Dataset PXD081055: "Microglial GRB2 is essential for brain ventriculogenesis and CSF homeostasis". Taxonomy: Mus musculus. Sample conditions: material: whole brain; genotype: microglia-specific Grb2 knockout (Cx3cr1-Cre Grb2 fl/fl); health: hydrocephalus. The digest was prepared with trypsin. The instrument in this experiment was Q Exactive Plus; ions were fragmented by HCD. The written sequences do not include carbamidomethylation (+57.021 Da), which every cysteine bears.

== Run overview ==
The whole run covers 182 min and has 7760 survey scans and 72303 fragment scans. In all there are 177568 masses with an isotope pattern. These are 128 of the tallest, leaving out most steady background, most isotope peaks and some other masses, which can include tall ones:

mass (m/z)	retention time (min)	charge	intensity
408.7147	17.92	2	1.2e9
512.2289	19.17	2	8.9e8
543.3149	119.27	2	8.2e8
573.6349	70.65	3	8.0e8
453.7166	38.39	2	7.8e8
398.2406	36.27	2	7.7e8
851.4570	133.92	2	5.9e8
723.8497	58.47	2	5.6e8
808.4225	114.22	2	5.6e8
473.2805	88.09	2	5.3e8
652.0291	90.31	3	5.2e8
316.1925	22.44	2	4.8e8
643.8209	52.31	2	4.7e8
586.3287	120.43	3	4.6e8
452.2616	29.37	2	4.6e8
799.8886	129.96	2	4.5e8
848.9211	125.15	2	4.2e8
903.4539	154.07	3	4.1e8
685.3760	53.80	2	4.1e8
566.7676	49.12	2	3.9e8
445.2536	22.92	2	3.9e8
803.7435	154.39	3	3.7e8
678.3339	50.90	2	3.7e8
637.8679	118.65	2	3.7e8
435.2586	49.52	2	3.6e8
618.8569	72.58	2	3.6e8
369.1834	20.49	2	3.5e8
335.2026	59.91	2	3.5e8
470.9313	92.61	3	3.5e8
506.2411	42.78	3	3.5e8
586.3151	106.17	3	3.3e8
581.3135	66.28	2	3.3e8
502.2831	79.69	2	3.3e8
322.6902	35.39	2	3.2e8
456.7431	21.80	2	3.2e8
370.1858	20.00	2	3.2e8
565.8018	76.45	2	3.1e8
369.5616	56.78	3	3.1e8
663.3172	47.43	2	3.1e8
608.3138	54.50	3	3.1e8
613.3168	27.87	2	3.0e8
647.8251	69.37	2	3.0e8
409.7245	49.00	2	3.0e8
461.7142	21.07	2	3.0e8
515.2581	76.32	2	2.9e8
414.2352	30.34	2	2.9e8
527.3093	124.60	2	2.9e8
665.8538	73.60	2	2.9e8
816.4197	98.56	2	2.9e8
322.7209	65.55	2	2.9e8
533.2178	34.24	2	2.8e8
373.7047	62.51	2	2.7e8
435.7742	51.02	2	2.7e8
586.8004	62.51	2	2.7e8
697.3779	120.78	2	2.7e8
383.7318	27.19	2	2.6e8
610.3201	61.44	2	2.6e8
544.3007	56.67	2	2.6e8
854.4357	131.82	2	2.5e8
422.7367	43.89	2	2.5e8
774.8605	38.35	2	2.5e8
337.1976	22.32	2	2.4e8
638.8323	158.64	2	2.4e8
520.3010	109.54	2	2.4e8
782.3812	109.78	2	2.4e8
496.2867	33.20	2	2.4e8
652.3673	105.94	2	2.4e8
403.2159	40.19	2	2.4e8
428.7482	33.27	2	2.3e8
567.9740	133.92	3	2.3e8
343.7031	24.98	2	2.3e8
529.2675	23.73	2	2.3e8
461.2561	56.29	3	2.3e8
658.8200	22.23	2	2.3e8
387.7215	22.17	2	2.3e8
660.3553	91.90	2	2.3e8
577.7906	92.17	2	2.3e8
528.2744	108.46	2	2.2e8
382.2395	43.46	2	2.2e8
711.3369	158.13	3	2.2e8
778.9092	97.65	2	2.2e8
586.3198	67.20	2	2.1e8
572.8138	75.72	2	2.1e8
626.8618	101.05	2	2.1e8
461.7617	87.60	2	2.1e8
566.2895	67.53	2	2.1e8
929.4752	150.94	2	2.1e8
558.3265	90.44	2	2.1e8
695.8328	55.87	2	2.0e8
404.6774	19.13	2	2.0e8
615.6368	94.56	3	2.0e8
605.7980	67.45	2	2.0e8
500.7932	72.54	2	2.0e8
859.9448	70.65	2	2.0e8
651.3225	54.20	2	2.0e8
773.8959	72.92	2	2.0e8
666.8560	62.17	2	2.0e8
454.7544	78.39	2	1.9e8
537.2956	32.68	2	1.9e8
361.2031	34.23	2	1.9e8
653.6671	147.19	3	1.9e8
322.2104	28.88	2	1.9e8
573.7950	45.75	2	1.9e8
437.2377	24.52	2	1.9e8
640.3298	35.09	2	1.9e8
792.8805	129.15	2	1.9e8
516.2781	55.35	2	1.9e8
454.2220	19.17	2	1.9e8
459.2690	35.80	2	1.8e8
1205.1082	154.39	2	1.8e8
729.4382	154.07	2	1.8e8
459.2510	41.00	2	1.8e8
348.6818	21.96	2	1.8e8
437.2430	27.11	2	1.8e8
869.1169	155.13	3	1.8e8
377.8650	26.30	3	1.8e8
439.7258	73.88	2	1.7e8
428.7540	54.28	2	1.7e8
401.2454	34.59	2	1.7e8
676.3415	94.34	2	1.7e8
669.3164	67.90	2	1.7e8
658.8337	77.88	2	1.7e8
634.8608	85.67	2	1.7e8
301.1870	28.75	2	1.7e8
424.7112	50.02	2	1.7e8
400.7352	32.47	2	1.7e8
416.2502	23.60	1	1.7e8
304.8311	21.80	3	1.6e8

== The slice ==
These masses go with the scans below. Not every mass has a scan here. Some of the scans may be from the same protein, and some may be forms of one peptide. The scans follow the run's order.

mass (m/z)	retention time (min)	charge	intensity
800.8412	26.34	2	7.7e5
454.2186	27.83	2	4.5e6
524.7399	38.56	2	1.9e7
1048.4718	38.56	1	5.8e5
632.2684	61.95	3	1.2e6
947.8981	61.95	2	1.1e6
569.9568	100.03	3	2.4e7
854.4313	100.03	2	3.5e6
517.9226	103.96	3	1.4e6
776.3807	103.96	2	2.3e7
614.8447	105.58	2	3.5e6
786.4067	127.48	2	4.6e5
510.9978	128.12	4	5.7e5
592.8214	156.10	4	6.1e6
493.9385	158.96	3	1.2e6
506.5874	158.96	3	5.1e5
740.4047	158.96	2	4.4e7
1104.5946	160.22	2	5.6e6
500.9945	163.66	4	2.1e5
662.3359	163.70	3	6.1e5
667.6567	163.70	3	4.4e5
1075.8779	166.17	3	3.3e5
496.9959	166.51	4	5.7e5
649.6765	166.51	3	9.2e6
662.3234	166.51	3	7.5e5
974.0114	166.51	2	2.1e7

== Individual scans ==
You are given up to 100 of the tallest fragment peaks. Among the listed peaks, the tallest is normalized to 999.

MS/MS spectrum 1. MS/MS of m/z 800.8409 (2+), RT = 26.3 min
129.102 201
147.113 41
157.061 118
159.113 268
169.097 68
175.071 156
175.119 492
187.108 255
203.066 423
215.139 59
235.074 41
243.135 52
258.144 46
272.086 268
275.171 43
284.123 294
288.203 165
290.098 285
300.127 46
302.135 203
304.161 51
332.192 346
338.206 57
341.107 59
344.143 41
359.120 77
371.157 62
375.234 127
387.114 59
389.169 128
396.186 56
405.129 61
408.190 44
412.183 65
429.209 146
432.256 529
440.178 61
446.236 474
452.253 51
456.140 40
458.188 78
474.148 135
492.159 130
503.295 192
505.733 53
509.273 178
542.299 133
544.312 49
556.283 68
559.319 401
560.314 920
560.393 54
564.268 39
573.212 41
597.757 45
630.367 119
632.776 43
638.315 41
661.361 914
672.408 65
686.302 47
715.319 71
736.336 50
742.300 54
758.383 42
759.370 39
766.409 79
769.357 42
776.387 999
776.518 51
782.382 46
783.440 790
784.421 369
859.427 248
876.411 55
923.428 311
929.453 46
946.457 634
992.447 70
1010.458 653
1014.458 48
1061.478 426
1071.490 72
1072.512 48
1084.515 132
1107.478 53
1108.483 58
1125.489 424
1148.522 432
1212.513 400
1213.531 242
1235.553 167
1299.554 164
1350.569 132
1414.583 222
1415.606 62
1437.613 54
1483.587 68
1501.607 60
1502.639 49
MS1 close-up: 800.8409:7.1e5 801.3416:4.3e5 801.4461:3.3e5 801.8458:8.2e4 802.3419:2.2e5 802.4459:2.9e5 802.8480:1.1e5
Fragment assignments:
175.119  y1 +R
288.203  y2 +I
375.234  y3 +S
432.256  y4 +G
503.295  y5 +A
560.314  y6 +G
661.361  y7 +T
776.387  y8 +D
923.428  y9 +M[Oxidation]
1010.458  y10 +S
505.733  y10(2+)
1125.489  y11 +D
1212.513  y12 +S
1299.554  y13 +S
1414.583  y14 +D
1501.607  y15 +S
187.108  b2 +VS
302.135  b3 +D
389.169  b4 +S
542.299  y6-H2O
758.383  y8-H2O
759.370  y8-NH3
859.427  y9-CH4SO
946.457  y10-CH4SO
992.447  y10-H2O
1107.478  y11-H2O
1148.522  y12-CH4SO
597.757  y12-H2O(2+)
1235.553  y13-CH4SO
1350.569  y14-CH4SO
1437.613  y15-CH4SO
1483.587  y15-H2O
742.300  y15-H2O(2+)
169.097  b2-H2O
284.123  b3-H2O
371.157  b4-H2O
458.188  b5-H2O
573.212  b6-H2O
159.113  a2
157.061  internal-SS-H2O
175.071  internal-SS
203.066  internal-SD
235.074  internal-SM[Oxidation]
258.144  internal-GSI
272.086  internal-SDS-H2O
290.098  internal-SDS
1108.483  y11-H2O M+1
Putative peptide: VSDSSDSM[Oxidation]DTGAGSIR [99%]

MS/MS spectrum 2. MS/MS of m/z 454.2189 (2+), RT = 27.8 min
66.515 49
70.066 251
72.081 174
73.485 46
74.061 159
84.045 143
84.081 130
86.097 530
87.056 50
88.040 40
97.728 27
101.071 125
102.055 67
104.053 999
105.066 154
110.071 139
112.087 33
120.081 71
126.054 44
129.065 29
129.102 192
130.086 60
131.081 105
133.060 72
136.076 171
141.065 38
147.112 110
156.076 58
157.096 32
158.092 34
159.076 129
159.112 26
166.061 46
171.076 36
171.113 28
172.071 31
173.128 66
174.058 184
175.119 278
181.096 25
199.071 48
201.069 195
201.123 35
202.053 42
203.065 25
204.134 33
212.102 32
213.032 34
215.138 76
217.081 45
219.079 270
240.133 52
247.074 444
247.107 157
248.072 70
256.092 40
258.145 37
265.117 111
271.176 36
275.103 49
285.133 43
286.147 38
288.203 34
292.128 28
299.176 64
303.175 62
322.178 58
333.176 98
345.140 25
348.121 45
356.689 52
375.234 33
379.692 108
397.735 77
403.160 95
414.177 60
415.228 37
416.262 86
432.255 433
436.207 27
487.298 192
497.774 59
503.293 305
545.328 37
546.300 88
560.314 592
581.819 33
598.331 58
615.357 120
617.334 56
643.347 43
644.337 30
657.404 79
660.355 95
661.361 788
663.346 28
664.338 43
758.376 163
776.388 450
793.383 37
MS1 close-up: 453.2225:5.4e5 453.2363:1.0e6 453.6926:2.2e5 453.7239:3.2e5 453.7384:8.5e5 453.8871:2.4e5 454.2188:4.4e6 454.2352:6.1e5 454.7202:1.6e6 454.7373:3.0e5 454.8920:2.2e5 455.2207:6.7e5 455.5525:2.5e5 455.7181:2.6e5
Compared with scan 1, the neutral mass is about 693.24 Da lighter. Recurring here: scan 1's y1, y2, y3, y4, y5, y6, y7 and y8.
Fragment assignments:
175.119  y1 +R
288.203  y2 +I
375.234  y3 +S
432.255  y4 +G
503.293  y5 +A
560.314  y6 +G
661.361  y7 +T
776.388  y8 +D
247.074  b2 +MD
348.121  b3 +T
158.092  y1-NH3
271.176  y2-NH3
415.228  y4-NH3
643.347  y7-H2O
644.337  y7-NH3
322.178  y7-H2O(2+)
758.376  y8-H2O
379.692  y8-H2O(2+)
219.079  a2
101.071  internal-GA-CO
129.065  internal-GA
131.081  internal-TG-CO
141.065  internal-TG-H2O
159.076  internal-TG
173.128  internal-SI-CO
199.071  internal-DT-H2O
201.123  internal-SI
217.081  internal-DT
240.133  internal-GSI-H2O
258.145  internal-GSI
345.140  internal-DTGA
74.061  imm. T
86.097  imm. L/I
88.040  imm. D
104.053  imm. M
112.087  imm. R-NH3
Putative peptide: MDTGAGSIR [99%]

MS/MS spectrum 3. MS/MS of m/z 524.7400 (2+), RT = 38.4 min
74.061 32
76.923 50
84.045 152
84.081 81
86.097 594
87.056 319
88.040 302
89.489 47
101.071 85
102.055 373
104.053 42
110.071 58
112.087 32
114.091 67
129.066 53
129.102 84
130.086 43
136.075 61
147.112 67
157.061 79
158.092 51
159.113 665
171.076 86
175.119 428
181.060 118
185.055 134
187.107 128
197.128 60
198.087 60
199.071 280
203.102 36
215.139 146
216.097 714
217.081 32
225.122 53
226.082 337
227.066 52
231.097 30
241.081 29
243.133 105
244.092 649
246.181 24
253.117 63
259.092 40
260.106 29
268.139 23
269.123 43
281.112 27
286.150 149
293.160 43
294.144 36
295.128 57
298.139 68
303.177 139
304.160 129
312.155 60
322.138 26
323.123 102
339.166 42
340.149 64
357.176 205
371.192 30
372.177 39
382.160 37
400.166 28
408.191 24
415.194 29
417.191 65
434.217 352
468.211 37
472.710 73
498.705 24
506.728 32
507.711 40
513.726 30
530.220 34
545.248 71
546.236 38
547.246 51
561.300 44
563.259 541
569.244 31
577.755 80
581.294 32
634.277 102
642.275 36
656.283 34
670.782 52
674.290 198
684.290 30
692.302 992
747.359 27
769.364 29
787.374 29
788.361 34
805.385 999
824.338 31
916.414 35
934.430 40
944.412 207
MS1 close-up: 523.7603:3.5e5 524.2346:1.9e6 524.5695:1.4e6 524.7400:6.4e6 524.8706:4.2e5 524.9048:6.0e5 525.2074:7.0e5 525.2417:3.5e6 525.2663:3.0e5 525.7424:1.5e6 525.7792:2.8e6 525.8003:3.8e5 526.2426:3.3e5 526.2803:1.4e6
Fragment assignments:
175.119  y1 +R
303.177  y2 +Q
434.217  y3 +M
563.259  y4 +E
692.302  y5 +E
805.385  y6 +L
934.430  y7 +E
244.092  b2 +NE
357.176  b3 +L
158.092  y1-NH3
286.150  y2-NH3
417.191  y3-NH3
545.248  y4-H2O
546.236  y4-NH3
674.290  y5-H2O
787.374  y6-H2O
788.361  y6-NH3
916.414  y7-H2O
226.082  b2-H2O
227.066  b2-NH3
339.166  b3-H2O
340.149  b3-NH3
468.211  b4-H2O
87.056  a1
216.097  a2
215.139  internal-EL-CO
225.122  internal-EL-H2O
231.097  internal-EE-CO
241.081  internal-EE-H2O
243.133  internal-EL
259.092  internal-EE
260.106  internal-MQ
372.177  internal-ELE
84.045  imm. E-H2O
86.097  imm. L/I
101.071  imm. Q
102.055  imm. E
104.053  imm. M
112.087  imm. R-NH3
Putative peptide: NELEEMQR [99%]

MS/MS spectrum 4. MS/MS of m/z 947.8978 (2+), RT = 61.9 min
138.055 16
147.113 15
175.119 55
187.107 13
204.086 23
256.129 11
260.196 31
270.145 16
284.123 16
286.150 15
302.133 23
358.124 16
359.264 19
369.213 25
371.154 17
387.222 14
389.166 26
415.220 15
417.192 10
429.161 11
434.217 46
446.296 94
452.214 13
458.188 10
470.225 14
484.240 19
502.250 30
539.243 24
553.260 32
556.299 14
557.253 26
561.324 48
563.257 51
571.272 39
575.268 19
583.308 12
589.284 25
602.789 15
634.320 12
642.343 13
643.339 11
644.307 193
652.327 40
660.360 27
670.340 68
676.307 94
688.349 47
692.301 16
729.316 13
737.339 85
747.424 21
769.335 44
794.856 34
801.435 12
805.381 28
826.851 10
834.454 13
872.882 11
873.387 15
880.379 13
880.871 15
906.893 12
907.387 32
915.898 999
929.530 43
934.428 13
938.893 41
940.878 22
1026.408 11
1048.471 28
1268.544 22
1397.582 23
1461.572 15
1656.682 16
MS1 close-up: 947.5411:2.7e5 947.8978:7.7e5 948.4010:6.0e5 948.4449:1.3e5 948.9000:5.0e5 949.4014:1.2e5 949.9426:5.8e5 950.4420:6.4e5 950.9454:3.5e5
Relative to scan 3, the neutral mass is about 846.32 Da heavier. Shared peaks include scan 3's y1, y3, y4, y5, y6 and y7.
Fragment assignments:
175.119  y1 +R
434.217  y3 +MQ
563.257  y4 +E
692.301  y5 +E
805.381  y6 +L
934.428  y7 +E
1048.471  y8 +N
602.789  y9(2+) +R
676.307  y10(2+) +M[Oxidation]
769.335  y12(2+) +AD
826.851  y13(2+) +D
358.124  b3 +[Acetyl]-AED
429.161  b4 +A
1461.572  b12
286.150  y2-NH3
417.192  y3-NH3
644.307  y10-CH4SO(2+)
737.339  y12-CH4SO(2+)
794.856  y13-CH4SO(2+)
1026.408  b9-CH4SO
1397.582  b12-CH4SO
1656.682  b14-CH4SO
915.898  p-CH4SO(2+)
938.893  p-H2O(2+)
Putative peptide: [Acetyl]-AEDADM[Oxidation]RNELEEMQR [99%]

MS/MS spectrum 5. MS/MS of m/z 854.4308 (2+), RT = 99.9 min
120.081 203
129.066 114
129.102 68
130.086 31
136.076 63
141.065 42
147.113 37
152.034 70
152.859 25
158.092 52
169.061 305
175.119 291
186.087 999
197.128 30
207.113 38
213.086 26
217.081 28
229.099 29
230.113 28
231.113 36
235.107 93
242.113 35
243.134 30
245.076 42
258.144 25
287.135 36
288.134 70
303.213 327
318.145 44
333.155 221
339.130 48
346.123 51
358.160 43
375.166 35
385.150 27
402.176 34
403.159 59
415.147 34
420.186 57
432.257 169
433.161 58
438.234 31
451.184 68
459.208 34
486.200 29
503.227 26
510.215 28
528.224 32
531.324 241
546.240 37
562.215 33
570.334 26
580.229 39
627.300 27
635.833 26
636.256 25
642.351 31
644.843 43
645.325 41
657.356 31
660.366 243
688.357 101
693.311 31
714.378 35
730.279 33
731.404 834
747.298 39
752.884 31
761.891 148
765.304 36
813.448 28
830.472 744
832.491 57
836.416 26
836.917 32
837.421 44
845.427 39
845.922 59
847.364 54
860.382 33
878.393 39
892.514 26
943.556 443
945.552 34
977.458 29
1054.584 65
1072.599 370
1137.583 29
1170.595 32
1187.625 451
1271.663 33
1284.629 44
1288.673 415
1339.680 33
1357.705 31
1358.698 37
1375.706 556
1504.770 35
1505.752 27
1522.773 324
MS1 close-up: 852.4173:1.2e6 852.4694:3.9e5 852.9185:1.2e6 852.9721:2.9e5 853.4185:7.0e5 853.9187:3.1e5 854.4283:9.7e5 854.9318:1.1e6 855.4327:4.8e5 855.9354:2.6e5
Fragment assignments:
175.119  y1 +R
303.213  y2 +K
432.257  y3 +E
531.324  y4 +V
660.366  y5 +E
731.404  y6 +A
830.472  y7 +V
943.556  y8 +L
1072.599  y9 +E
1187.625  y10 +D
1288.673  y11 +T
644.843  y11(2+)
1375.706  y12 +S
688.357  y12(2+)
1522.773  y13 +F
761.891  y13(2+)
186.087  b2 +GQ
333.155  b3 +F
420.186  b4 +S
636.256  b6 +TD
765.304  b7 +E
878.393  b8 +L
977.458  b9 +V
642.351  y5-H2O
714.378  y6-NH3
813.448  y7-NH3
1054.584  y9-H2O
1170.595  y10-NH3
635.833  y11-H2O(2+)
1357.705  y12-H2O
1504.770  y13-H2O
1505.752  y13-NH3
752.884  y13-H2O(2+)
169.061  b2-NH3
402.176  b4-H2O
403.159  b4-NH3
503.227  b5-H2O
747.298  b7-H2O
860.382  b8-H2O
158.092  a2
845.427  p-H2O(2+)
845.922  p-NH3(2+)
207.113  internal-FS-CO
217.081  internal-TD
235.107  internal-FS
243.134  internal-EL
245.076  internal-DE
258.144  internal-EK
346.123  internal-TDE
358.160  internal-DEL
451.184  internal-FSTD
459.208  internal-TDEL
120.081  imm. F
1358.698  y12-H2O M+1
Putative peptide: GQFSTDELVAEVEKR [99%]

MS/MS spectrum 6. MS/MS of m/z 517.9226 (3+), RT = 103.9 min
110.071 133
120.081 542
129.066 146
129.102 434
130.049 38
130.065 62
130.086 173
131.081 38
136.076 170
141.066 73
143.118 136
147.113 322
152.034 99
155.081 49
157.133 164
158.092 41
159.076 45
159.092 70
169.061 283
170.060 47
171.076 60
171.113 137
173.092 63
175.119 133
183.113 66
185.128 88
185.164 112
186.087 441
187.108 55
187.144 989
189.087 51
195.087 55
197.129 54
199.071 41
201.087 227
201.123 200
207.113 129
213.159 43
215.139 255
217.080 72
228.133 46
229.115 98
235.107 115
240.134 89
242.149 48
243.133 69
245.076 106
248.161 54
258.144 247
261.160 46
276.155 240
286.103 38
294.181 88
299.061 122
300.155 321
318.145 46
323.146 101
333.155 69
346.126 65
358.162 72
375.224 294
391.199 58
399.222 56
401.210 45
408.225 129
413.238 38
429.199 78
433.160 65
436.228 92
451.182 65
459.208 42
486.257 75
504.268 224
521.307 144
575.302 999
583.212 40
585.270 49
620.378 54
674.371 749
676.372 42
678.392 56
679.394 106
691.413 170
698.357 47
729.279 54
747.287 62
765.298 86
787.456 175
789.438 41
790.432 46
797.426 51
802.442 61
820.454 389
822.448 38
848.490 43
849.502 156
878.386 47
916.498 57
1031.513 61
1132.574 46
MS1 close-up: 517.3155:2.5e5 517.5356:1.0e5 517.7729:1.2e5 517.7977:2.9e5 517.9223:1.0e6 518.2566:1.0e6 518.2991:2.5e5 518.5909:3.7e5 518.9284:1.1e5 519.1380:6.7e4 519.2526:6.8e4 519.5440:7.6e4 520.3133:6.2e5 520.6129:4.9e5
Compared with scan 5, the neutral mass is about 156.10 Da lighter. Recurring here: that scan's b2, b3, b7 and b8. Shifted by that mass: that scan's y2 to 147.113 (y1 here), y3 to 276.155 (y2 here), y4 to 375.224 (y3 here), y5 to 504.268 (y4 here), y6 to 575.302 (y5 here).
Fragment assignments:
147.113  y1 +K
276.155  y2 +E
375.224  y3 +V
504.268  y4 +E
575.302  y5 +A
674.371  y6 +V
787.456  y7 +L
916.498  y8 +E
1132.574  y10 +TD
186.087  b2 +GQ
333.155  b3 +F
765.298  b7
878.386  b8 +L
129.102  y1-H2O
130.086  y1-NH3
258.144  y2-H2O
486.257  y4-H2O
169.061  b2-NH3
747.287  b7-H2O
158.092  a2
300.155  internal-VAE
346.126  internal-TDE
358.162  internal-DEL
399.222  internal-VAEV
413.238  internal-ELVA
429.199  internal-AEVE
451.182  internal-FSTD
459.208  internal-TDEL
120.081  imm. F
Putative peptide: GQFSTDELVAEVEK [99%]

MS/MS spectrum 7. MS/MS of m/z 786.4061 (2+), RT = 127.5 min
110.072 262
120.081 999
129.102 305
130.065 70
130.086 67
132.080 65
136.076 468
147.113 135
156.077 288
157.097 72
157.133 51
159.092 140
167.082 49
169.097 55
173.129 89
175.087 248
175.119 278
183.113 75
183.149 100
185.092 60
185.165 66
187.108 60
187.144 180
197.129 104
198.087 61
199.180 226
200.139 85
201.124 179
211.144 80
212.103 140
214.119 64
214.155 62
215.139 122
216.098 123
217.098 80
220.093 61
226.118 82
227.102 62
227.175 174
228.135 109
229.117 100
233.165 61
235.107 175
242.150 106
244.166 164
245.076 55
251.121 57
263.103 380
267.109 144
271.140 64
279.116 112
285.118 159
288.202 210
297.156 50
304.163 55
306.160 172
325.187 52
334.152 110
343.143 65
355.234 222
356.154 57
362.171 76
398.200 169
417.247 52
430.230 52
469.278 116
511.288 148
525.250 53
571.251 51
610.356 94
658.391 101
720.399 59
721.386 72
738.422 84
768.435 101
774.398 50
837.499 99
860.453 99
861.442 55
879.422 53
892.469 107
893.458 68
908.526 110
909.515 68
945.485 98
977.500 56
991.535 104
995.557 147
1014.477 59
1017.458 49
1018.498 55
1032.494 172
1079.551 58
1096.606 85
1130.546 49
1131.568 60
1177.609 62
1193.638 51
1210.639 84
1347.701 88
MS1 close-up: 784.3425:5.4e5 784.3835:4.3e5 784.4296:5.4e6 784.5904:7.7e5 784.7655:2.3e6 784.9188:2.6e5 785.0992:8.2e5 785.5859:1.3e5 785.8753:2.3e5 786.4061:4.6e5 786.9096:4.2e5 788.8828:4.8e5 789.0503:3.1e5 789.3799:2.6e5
Fragment assignments:
156.077  y1 +H
285.118  y2 +E
398.200  y3 +I
511.288  y4 +L
610.356  y5 +V
738.422  y6 +Q
837.499  y7 +V
908.526  y8 +A
995.557  y9 +S
1096.606  y10 +T
1210.639  y11 +N
263.103  b2 +FD
362.171  b3 +V
267.109  y2-H2O
720.399  y6-H2O
721.386  y6-NH3
1193.638  y11-NH3
235.107  a2
110.072  imm. H
120.081  imm. F
Putative peptide: FDVNTSAVQVLIEH [99%]

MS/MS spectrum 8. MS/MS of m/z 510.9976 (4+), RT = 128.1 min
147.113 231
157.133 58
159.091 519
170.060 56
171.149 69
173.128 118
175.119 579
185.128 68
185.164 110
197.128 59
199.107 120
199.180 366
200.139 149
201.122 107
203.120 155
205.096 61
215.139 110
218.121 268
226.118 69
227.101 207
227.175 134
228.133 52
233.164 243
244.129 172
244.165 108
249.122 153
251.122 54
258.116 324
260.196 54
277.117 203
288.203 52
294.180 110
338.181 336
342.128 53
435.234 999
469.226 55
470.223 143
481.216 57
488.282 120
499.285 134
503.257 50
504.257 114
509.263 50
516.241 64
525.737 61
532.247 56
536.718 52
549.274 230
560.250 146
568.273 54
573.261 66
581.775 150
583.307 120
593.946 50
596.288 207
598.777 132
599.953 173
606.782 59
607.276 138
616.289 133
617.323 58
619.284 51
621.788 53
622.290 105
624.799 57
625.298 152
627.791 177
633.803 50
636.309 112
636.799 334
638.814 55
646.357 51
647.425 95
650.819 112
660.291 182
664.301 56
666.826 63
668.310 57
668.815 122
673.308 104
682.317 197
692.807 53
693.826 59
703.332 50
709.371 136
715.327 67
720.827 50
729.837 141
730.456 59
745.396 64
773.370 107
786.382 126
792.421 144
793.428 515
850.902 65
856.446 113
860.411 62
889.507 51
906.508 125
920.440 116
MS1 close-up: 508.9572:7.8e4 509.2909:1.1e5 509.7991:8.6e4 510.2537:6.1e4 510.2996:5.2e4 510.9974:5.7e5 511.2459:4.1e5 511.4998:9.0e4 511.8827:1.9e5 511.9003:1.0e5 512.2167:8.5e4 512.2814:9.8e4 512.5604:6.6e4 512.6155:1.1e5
Fragment assignments: no ion series assigned
Putative peptide: no confident match

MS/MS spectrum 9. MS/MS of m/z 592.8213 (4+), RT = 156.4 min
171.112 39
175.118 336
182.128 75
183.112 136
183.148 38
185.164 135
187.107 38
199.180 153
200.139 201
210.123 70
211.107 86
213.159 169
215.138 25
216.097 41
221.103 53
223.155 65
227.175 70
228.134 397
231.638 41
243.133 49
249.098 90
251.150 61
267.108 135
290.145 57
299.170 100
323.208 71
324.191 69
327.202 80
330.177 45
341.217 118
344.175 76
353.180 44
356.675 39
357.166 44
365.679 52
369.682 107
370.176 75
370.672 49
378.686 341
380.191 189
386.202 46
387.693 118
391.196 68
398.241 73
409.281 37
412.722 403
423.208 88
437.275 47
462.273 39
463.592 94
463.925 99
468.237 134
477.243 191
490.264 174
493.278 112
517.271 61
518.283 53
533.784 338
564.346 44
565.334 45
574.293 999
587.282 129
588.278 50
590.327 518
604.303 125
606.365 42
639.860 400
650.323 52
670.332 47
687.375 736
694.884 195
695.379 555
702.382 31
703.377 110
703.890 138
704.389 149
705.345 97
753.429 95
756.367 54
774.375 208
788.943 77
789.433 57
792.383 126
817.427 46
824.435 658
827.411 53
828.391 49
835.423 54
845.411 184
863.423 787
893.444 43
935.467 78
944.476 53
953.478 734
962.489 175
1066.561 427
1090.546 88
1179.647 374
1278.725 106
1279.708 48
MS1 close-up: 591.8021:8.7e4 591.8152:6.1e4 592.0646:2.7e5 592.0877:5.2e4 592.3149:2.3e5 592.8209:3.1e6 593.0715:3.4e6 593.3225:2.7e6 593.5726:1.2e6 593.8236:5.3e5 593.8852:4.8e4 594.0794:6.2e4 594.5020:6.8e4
Fragment assignments:
175.118  y1 +R
290.145  y2 +D
517.271  y4 +NL
574.293  y5 +G
687.375  y6 +I
824.435  y7 +H
412.722  y7(2+)
953.478  y8 +E
477.243  y8(2+)
1066.561  y9 +I
533.784  y9(2+)
1179.647  y10 +L
590.327  y10(2+)
639.860  y11(2+) +V
703.890  y12(2+) +Q
753.429  y13(2+) +V
788.943  y14(2+) +A
391.196  b3 +KFD
490.264  b4 +V
604.303  b5 +N
353.180  b6(2+) +T
792.383  b7 +S
863.423  b8 +A
962.489  b9 +V
1090.546  b10 +Q
386.202  y3-NH3
935.467  y8-H2O
468.237  y8-H2O(2+)
694.884  y12-H2O(2+)
695.379  y12-NH3(2+)
587.282  b5-NH3
344.175  b6-H2O(2+)
774.375  b7-H2O
387.693  b7-H2O(2+)
845.411  b8-H2O
423.208  b8-H2O(2+)
944.476  b9-H2O
462.273  a4
835.423  a8
171.112  internal-AV
185.164  internal-VL-CO
199.180  internal-LI-CO
200.139  internal-VQ-CO
213.159  internal-VL
215.138  internal-IE-CO
216.097  internal-NT
223.155  internal-HI-CO
227.175  internal-LI
228.134  internal-VQ
243.133  internal-IE
249.098  internal-EH-H2O
251.150  internal-HI
267.108  internal-EH
299.170  internal-AVQ
327.202  internal-VQV
341.217  internal-QVL
380.191  internal-IEH
398.241  internal-AVQV
493.278  internal-LIEH
704.389  y12(2+) M+1
Putative peptide: KFDVNTSAVQVLIEHIGNLDR [99%]

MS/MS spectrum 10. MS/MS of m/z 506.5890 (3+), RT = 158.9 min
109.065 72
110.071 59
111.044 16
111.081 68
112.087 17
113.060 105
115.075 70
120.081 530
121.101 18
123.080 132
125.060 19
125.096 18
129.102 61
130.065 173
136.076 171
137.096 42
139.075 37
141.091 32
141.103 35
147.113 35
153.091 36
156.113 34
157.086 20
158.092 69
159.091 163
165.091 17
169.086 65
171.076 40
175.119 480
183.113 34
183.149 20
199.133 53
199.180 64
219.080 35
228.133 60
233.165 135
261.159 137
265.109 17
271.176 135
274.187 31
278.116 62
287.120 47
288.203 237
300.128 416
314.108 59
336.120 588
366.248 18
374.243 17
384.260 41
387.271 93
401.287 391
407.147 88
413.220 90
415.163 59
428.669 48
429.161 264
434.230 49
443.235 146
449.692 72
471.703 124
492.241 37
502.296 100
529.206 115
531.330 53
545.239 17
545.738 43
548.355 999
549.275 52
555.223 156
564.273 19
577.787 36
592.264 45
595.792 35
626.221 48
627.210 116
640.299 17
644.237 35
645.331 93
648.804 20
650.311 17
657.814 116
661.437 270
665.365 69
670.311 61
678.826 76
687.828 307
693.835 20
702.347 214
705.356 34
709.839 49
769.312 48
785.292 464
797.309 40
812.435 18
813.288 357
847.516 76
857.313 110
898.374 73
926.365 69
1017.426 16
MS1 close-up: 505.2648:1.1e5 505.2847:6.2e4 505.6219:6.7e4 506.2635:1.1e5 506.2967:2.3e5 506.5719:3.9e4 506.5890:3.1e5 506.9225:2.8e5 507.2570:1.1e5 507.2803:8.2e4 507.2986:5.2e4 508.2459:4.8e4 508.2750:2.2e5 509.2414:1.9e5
Fragment assignments:
175.119  y1 +R
288.203  y2 +L
401.287  y3 +L
548.355  y4 +F
661.437  y5 +I
847.516  y6 +W
549.275  y8(2+) +PD[Cation:K]
709.839  y11(2+) +GYT
857.313  b7
158.092  y1-NH3
271.176  y2-NH3
384.260  y3-NH3
531.330  y4-NH3
492.241  y7-NH3(2+)
129.102  a2
374.243  internal-IFL
112.087  imm. R-NH3
120.081  imm. F
136.076  imm. Y
159.091  imm. W
Putative peptide: VGYTPDWIFLLR plus a potassium ion in place of a proton (+37.956 Da), site not determined [90%]

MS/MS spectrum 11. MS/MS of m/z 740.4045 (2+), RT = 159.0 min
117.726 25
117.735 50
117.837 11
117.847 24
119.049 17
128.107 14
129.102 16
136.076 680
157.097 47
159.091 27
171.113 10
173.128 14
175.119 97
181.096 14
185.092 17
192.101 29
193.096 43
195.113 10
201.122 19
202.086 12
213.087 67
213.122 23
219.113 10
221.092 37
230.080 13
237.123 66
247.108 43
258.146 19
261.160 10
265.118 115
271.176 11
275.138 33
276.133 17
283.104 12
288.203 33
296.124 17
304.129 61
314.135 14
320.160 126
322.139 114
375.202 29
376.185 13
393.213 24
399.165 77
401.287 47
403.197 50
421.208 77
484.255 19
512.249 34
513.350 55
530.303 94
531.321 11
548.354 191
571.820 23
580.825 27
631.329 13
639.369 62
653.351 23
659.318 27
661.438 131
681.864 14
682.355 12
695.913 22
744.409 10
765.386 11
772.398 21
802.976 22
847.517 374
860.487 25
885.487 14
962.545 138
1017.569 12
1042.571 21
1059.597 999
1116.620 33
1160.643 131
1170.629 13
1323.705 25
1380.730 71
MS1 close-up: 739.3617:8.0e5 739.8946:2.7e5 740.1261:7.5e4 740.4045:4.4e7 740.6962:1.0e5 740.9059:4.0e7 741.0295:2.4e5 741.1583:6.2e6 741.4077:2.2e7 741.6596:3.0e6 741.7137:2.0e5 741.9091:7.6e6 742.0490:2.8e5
Against scan 10, the neutral mass is about 37.95 Da lighter. Shared peaks include scan 10's y1, y2, y3, y4, y5 and y6. Shifted by that mass, divided by the ion's charge: that scan's y8(2+) to 530.303.
Fragment assignments:
175.119  y1 +R
288.203  y2 +L
401.287  y3 +L
548.354  y4 +F
661.438  y5 +I
847.517  y6 +W
962.545  y7 +D
1059.597  y8 +P
530.303  y8(2+)
1160.643  y9 +T
580.825  y9(2+)
1323.705  y10 +Y
1380.730  y11 +G
157.097  b2 +VG
320.160  b3 +Y
421.208  b4 +T
271.176  y2-NH3
1042.571  y8-NH3
571.820  y9-H2O(2+)
653.351  y10-H2O(2+)
681.864  y11-H2O(2+)
682.355  y11-NH3(2+)
403.197  b4-H2O
129.102  a2
393.213  a4
185.092  internal-PD-CO
193.096  internal-GY-CO
213.087  internal-PD
221.092  internal-GY
237.123  internal-YT-CO
247.108  internal-YT-H2O
261.160  internal-IF
265.118  internal-YT
296.124  internal-TPD-H2O
304.129  internal-GYT-H2O
314.135  internal-TPD
322.139  internal-GYT
399.165  internal-PDW
512.249  internal-PDWI
659.318  internal-PDWIF
772.398  internal-PDWIFL
136.076  imm. Y
159.091  imm. W
Putative peptide: VGYTPDWIFLLR [99%]

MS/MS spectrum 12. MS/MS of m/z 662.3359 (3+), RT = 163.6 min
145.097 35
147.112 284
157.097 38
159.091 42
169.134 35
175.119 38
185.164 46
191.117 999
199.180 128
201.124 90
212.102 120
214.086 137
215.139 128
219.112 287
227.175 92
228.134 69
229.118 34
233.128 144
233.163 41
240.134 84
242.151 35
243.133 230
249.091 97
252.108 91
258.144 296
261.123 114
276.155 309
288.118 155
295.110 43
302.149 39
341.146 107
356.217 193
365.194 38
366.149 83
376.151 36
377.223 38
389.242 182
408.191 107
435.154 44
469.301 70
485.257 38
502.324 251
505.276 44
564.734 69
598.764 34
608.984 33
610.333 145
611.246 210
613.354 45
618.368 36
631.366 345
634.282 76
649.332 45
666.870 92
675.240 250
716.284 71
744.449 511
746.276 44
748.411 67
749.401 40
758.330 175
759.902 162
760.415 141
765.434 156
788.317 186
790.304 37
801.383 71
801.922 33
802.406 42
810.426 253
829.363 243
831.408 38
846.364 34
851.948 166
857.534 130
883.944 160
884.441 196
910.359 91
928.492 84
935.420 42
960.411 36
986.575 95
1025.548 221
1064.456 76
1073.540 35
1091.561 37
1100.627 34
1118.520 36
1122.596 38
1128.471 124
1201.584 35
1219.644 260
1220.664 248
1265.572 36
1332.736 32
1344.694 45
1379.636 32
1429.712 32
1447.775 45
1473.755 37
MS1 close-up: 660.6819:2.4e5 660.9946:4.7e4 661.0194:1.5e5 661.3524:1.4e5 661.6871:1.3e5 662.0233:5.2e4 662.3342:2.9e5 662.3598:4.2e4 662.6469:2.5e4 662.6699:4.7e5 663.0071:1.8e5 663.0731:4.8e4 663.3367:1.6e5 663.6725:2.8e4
Fragment assignments: no ion series assigned
Putative peptide: none found

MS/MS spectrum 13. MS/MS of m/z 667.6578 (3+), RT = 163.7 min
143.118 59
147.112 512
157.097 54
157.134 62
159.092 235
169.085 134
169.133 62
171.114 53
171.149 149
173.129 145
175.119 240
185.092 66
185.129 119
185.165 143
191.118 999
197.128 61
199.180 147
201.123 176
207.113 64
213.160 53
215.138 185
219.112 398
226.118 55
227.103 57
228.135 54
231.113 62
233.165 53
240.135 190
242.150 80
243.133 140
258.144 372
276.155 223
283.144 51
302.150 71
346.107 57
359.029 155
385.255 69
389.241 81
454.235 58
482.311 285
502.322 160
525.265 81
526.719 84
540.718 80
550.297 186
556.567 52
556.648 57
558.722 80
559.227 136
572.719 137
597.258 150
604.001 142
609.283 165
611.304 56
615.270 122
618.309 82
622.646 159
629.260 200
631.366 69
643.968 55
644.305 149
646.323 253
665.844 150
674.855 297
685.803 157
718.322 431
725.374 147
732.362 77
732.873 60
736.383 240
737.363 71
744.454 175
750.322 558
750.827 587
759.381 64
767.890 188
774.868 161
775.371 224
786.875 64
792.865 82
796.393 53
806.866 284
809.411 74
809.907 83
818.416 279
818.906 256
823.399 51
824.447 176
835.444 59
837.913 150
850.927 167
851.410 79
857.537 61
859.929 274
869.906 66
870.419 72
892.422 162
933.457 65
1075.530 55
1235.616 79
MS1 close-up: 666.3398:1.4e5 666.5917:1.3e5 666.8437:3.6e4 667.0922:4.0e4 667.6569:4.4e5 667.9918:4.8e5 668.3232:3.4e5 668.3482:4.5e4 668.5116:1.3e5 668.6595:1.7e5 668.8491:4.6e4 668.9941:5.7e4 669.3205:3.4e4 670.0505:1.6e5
Fragment assignments:
147.112  y1 +K
276.155  y2 +E
389.241  y3 +L
502.322  y4 +L
631.366  y5 +E
744.454  y6 +I
857.537  y7 +L
1235.616  y10 +PNE[Cation:Ca]
618.309  y10(2+)
674.855  y11(2+) +L
732.362  y12(2+) +D
767.890  y13(2+) +A
818.416  y14(2+) +T
219.112  b2 +AF
258.144  y2-H2O
665.844  y11-H2O(2+)
759.381  y13-NH3(2+)
809.411  y14-H2O(2+)
809.907  y14-NH3(2+)
302.150  b3-CH4SO
191.118  a2
646.323  p-CH4SO(3+)
Putative peptide: AFM[Oxidation]TADLPNELIELLEK plus a calcium ion in place of two protons (+37.947 Da), site not determined [90%]

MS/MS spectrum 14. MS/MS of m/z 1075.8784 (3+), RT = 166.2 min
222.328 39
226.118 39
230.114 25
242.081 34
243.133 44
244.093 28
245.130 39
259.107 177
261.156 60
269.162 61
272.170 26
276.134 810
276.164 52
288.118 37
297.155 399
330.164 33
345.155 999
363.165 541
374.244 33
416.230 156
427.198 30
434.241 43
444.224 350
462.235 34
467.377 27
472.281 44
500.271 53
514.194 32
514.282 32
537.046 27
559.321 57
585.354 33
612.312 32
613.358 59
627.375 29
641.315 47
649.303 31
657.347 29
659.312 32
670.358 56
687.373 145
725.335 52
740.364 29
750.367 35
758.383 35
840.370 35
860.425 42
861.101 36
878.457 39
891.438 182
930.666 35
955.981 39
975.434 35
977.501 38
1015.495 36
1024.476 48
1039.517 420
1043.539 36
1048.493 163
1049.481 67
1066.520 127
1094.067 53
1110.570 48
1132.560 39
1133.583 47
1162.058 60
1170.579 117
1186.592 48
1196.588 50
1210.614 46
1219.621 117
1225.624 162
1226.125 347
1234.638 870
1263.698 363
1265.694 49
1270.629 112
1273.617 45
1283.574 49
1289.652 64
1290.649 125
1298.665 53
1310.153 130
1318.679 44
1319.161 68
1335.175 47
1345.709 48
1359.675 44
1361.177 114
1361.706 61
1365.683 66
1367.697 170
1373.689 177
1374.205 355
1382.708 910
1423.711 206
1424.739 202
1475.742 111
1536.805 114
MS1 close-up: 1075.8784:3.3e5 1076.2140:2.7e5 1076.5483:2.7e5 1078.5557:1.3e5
Fragment assignments:
261.156  y2 +NK
374.244  y3 +L
559.321  y5 +GQ
687.373  y6 +Q
1066.520  y9 +LLD[Cation:Ca]
1234.638  y22(2+)
1298.665  y23(2+) +Q
1382.708  y25(2+) +PA
1475.742  y27(2+) +SV
276.134  b2 +FQ
363.165  b3 +S
462.235  b4 +V
758.383  b7 +PAQ
670.358  y6-NH3
1048.493  y9-H2O
1049.481  y9-NH3
1365.683  y12-H2O
1225.624  y22-H2O(2+)
1226.125  y22-NH3(2+)
1289.652  y23-H2O(2+)
1373.689  y25-H2O(2+)
1374.205  y25-NH3(2+)
1423.711  y26-NH3(2+)
259.107  b2-NH3
345.155  b3-H2O
444.224  b4-H2O
612.312  b6-H2O
740.364  b7-H2O
434.241  a4
226.118  internal-QP
230.114  internal-QT
297.155  internal-PAQ
Putative peptide: FQSVPAQPGQTSPLLQYFGILLDQGQLNK, carrying a calcium ion in place of two protons (+37.947 Da) at an undetermined site [40%]; alternatively something unlisted [60%]

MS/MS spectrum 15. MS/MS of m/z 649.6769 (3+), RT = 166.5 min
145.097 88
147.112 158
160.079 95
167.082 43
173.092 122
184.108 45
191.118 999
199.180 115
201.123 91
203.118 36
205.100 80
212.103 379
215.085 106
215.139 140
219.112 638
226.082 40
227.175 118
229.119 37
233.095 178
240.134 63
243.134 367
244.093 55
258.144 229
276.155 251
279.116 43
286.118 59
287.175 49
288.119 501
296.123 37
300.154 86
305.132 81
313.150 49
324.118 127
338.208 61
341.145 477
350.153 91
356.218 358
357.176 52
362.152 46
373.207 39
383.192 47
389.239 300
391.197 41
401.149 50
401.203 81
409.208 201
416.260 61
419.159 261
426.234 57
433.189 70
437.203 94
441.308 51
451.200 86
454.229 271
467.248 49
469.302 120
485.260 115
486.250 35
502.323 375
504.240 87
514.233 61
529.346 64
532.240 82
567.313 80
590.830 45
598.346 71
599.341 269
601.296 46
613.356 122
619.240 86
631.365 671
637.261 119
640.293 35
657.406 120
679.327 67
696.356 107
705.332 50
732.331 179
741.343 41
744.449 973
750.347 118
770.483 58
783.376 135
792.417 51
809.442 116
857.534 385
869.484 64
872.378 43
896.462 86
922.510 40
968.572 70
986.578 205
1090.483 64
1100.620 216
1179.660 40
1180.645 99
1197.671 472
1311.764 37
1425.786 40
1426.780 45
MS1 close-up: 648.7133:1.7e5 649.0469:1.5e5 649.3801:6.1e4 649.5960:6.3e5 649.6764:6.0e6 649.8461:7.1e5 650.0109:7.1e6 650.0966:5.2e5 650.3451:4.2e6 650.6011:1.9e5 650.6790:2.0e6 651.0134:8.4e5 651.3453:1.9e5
Against scan 13, this peptide measures about 53.94 Da lighter. Recurring here: that scan's b2, y1, y2, y3, y4, y5, y6 and y7.
Fragment assignments:
147.112  y1 +K
276.155  y2 +E
389.239  y3 +L
502.323  y4 +L
631.365  y5 +E
744.449  y6 +I
857.534  y7 +L
986.578  y8 +E
1100.620  y9 +N
1197.671  y10 +P
599.341  y10(2+)
1425.786  y12 +DL
219.112  b2 +AF
350.153  b3 +M
451.200  b4 +T
637.261  b6 +AD
750.347  b7 +L
1090.483  b10 +PNE
258.144  y2-H2O
613.356  y5-H2O
968.572  y8-H2O
1179.660  y10-H2O
1180.645  y10-NH3
590.830  y10-NH3(2+)
433.189  b4-H2O
732.331  b7-H2O
191.118  a2
145.097  internal-TA-CO
173.092  internal-TA
184.108  internal-PN-CO
199.180  internal-LI-CO
201.123  internal-DL-CO
205.100  internal-MT-CO
212.103  internal-PN
215.085  internal-MT-H2O
215.139  internal-EL-CO
226.082  internal-NE-H2O
227.175  internal-LI
229.119  internal-DL
233.095  internal-MT
243.134  internal-EL
244.093  internal-NE
279.116  internal-FM
288.119  internal-TAD
300.154  internal-ADL
338.208  internal-ELI-H2O
341.145  internal-PNE
356.218  internal-ELI
357.176  internal-NEL
401.203  internal-TADL
419.159  internal-MTAD
454.229  internal-LPNE
469.302  internal-LIEL
485.260  internal-ELIE
567.313  internal-PNELI
696.356  internal-PNELIE
1426.780  y12 M+1
Putative peptide: AFMTADLPNELIELLEK [99%]

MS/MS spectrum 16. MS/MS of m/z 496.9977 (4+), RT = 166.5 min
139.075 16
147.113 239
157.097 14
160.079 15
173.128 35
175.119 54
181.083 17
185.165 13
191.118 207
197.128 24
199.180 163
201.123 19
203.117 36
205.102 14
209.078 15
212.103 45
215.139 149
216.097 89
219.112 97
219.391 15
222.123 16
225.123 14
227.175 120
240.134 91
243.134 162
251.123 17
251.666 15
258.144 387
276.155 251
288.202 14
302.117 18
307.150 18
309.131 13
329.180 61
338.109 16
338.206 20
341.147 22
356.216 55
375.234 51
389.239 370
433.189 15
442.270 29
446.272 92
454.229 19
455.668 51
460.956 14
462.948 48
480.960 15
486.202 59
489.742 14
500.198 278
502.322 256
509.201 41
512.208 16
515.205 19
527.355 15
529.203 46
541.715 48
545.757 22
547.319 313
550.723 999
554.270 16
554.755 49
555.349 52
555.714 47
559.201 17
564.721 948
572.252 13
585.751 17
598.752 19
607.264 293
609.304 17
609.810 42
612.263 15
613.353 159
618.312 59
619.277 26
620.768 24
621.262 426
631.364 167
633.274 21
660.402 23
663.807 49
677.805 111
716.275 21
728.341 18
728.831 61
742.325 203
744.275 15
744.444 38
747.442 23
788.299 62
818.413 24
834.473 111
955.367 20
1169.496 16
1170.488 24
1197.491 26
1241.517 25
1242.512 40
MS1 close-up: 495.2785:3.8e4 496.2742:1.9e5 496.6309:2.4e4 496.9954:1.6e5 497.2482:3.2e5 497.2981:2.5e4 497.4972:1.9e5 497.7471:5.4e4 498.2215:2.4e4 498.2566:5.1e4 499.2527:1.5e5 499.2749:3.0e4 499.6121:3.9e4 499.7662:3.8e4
Relative to scan 15, the neutral mass is about 37.95 Da heavier. The peaks in common include that scan's b2, y1, y2, y3, y4, y5 and y6. Shifted by that mass: that scan's b7 to 788.299.
Fragment assignments:
147.113  y1 +K
276.155  y2 +E
389.239  y3 +L
502.322  y4 +L
251.666  y4(2+)
631.364  y5 +E
744.444  y6 +I
818.413  y14(2+)
219.112  b2 +AF
788.299  b7
1241.517  b11
258.144  y2-H2O
613.353  y5-H2O
433.189  b4-H2O
191.118  a2
338.109  internal-AD[Cation:K]L
338.206  internal-ELI-H2O
341.147  internal-PNE
356.216  internal-ELI
454.229  internal-LPNE
Putative peptide: AFMTADLPNELIELLEK + a potassium ion in place of a proton (+37.956 Da) (site open) [90%]

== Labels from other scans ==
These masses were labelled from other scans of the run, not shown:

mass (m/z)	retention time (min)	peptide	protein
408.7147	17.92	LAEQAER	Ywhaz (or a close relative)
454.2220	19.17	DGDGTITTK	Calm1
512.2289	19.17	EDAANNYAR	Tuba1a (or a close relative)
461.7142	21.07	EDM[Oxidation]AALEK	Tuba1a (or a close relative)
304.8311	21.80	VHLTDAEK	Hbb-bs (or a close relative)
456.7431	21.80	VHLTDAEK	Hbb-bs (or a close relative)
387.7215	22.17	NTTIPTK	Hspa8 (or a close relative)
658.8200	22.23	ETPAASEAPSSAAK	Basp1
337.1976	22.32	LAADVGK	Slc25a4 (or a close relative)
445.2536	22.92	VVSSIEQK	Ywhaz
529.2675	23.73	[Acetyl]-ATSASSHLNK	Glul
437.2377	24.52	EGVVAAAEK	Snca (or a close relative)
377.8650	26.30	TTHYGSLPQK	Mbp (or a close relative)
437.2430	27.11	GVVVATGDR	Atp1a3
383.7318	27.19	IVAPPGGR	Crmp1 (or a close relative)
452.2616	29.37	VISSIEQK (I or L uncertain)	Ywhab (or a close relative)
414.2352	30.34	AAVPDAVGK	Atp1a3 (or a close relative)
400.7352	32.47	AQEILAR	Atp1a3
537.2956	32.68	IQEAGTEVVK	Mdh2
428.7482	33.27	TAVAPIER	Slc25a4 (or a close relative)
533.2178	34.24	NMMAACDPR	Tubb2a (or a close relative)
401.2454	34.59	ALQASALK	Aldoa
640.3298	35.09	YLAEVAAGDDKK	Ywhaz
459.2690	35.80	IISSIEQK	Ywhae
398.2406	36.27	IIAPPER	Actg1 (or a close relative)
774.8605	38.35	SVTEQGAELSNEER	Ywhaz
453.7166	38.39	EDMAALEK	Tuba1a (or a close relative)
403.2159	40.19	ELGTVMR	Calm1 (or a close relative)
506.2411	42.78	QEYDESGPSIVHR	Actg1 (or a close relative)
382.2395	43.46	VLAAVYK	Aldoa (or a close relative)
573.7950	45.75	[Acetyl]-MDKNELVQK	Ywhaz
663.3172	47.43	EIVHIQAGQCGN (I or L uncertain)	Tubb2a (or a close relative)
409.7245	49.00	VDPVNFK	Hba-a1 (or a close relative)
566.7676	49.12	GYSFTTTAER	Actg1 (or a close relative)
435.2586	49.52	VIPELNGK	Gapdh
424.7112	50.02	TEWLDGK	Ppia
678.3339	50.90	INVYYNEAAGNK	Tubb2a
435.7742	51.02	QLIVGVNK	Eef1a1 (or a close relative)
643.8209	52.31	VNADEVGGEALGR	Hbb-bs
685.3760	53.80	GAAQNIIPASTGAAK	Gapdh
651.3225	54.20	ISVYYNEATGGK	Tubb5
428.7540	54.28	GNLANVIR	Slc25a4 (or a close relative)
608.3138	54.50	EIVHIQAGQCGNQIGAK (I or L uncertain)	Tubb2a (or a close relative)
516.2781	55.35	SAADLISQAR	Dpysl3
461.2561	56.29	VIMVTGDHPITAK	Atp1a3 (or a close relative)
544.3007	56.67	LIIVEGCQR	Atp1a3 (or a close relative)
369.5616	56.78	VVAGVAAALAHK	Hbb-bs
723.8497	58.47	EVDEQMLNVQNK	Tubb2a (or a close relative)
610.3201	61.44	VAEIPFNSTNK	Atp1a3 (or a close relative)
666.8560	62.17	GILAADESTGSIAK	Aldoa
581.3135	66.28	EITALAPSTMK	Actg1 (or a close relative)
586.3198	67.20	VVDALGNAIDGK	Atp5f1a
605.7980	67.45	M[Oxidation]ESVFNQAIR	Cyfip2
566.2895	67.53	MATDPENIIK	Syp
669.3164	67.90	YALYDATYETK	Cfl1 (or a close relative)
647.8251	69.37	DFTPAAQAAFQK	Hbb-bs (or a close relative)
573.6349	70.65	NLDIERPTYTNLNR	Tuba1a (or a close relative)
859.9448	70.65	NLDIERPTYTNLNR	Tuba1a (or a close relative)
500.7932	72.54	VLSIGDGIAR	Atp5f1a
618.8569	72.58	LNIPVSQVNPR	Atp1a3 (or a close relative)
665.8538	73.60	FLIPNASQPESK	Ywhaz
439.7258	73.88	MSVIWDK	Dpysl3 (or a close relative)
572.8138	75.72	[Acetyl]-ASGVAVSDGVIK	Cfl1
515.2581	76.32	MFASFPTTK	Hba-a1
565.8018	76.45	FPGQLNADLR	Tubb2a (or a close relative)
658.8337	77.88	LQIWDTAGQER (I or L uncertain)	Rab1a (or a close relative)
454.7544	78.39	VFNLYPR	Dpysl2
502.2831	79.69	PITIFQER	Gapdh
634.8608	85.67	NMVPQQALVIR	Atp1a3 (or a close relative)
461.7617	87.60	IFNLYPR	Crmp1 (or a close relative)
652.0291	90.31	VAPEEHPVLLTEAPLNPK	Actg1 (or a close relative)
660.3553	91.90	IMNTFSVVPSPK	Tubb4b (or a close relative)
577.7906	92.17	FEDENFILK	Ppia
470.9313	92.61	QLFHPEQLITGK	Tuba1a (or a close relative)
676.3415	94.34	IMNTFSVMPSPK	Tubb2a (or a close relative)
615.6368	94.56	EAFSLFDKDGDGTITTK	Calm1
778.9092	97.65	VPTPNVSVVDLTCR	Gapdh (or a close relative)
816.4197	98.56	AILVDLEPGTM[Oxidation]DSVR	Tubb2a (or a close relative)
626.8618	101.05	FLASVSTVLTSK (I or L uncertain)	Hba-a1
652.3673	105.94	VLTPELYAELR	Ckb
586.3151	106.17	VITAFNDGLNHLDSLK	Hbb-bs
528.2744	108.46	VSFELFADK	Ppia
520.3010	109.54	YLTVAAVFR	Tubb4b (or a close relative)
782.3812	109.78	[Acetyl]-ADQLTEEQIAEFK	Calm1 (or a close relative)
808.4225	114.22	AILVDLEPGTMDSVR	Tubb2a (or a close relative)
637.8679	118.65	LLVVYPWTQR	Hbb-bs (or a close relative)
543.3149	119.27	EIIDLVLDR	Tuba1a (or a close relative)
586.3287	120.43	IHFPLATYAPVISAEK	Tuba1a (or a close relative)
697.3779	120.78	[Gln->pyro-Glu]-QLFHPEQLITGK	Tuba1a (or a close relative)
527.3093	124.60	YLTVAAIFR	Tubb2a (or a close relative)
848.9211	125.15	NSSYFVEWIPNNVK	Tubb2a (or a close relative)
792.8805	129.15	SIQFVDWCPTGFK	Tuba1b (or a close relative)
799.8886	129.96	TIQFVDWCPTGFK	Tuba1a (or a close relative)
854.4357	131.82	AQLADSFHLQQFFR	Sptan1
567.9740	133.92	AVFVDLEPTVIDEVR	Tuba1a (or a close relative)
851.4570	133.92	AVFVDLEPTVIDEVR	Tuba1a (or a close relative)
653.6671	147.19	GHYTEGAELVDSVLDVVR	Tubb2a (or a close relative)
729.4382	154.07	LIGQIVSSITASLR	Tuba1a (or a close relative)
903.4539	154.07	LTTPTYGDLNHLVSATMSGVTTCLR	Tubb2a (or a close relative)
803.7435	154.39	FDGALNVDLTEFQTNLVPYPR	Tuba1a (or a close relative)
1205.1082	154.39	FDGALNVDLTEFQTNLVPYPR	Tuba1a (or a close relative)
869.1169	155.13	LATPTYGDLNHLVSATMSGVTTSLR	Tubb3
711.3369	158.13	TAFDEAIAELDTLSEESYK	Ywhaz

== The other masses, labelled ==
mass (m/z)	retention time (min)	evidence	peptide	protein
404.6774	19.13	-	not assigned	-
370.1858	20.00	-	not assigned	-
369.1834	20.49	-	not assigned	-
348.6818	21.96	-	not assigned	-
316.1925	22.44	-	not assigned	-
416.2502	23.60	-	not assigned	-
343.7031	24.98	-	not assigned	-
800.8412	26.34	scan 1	VSDSSDSM[Oxidation]DTGAGSIR	Atp5if1
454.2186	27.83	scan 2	MDTGAGSIR	Atp5if1
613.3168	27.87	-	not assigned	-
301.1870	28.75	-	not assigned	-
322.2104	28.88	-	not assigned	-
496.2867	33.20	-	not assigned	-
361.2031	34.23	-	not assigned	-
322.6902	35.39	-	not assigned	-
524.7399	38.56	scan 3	NELEEMQR	Snap25
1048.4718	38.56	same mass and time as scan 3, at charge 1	NELEEMQR	Snap25
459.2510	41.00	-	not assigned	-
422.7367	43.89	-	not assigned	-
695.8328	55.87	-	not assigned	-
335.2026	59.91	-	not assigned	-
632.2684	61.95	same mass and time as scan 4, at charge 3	[Acetyl]-AEDADM[Oxidation]RNELEEMQR	Snap25
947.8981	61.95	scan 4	[Acetyl]-AEDADM[Oxidation]RNELEEMQR	Snap25
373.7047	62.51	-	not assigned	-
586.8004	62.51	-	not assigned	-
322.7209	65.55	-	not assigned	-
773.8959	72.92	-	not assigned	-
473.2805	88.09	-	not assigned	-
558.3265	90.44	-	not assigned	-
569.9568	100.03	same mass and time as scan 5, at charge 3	GQFSTDELVAEVEKR	Cltc
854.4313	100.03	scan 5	GQFSTDELVAEVEKR	Cltc
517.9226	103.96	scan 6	GQFSTDELVAEVEK	Cltc
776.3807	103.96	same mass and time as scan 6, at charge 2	GQFSTDELVAEVEK	Cltc
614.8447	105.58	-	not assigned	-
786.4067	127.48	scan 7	FDVNTSAVQVLIEH	Cltc
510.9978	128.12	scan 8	not assigned	-
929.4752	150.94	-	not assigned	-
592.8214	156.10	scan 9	KFDVNTSAVQVLIEHIGNLDR	Cltc
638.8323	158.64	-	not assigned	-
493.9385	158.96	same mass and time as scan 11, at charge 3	VGYTPDWIFLLR	Cltc
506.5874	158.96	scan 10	VGYTPDWIFLLR with a potassium ion in place of a proton (+37.956 Da); the site is not settled	Cltc
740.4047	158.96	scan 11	VGYTPDWIFLLR	Cltc
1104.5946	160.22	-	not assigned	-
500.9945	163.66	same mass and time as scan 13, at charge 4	AFM[Oxidation]TADLPNELIELLEK plus a calcium ion in place of two protons (+37.947 Da), site not determined	Cltc
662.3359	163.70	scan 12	not assigned	-
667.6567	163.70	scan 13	AFM[Oxidation]TADLPNELIELLEK with a calcium ion in place of two protons (+37.947 Da); the site is not settled	Cltc
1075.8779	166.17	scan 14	FQSVPAQPGQTSPLLQYFGILLDQGQLNK and a calcium ion in place of two protons (+37.947 Da), position not fixed by the fragments (only a guess)	Cltc, if the peptide is right
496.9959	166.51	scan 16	AFMTADLPNELIELLEK, carrying a potassium ion in place of a proton (+37.956 Da) at an undetermined site	Cltc
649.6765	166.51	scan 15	AFMTADLPNELIELLEK	Cltc
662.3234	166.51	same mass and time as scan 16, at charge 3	AFMTADLPNELIELLEK and a potassium ion in place of a proton (+37.956 Da), position not fixed by the fragments	Cltc
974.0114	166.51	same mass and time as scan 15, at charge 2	AFMTADLPNELIELLEK	Cltc

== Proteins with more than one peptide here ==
- Scans 1 and 2: 2 peptides of ATPase inhibitor, mitochondrial (Atp5if1, O35143). These scans cover residues 26-41 of its 106 residues.
- Scans 3 and 4: 2 peptides of Synaptosomal-associated protein 25 (Snap25, P60879). These scans cover residues 2-16 of its 206 residues.
- Scans 5, 6, 7, 9, 10, 11, 13, 15 and 16: 6 peptides of Clathrin heavy chain 1 (Cltc, Q68FD5). These scans cover residues 508-519, 838-852, 994-1010 and 1074-1094 of its 1675 residues. Scan 14 may belong here too.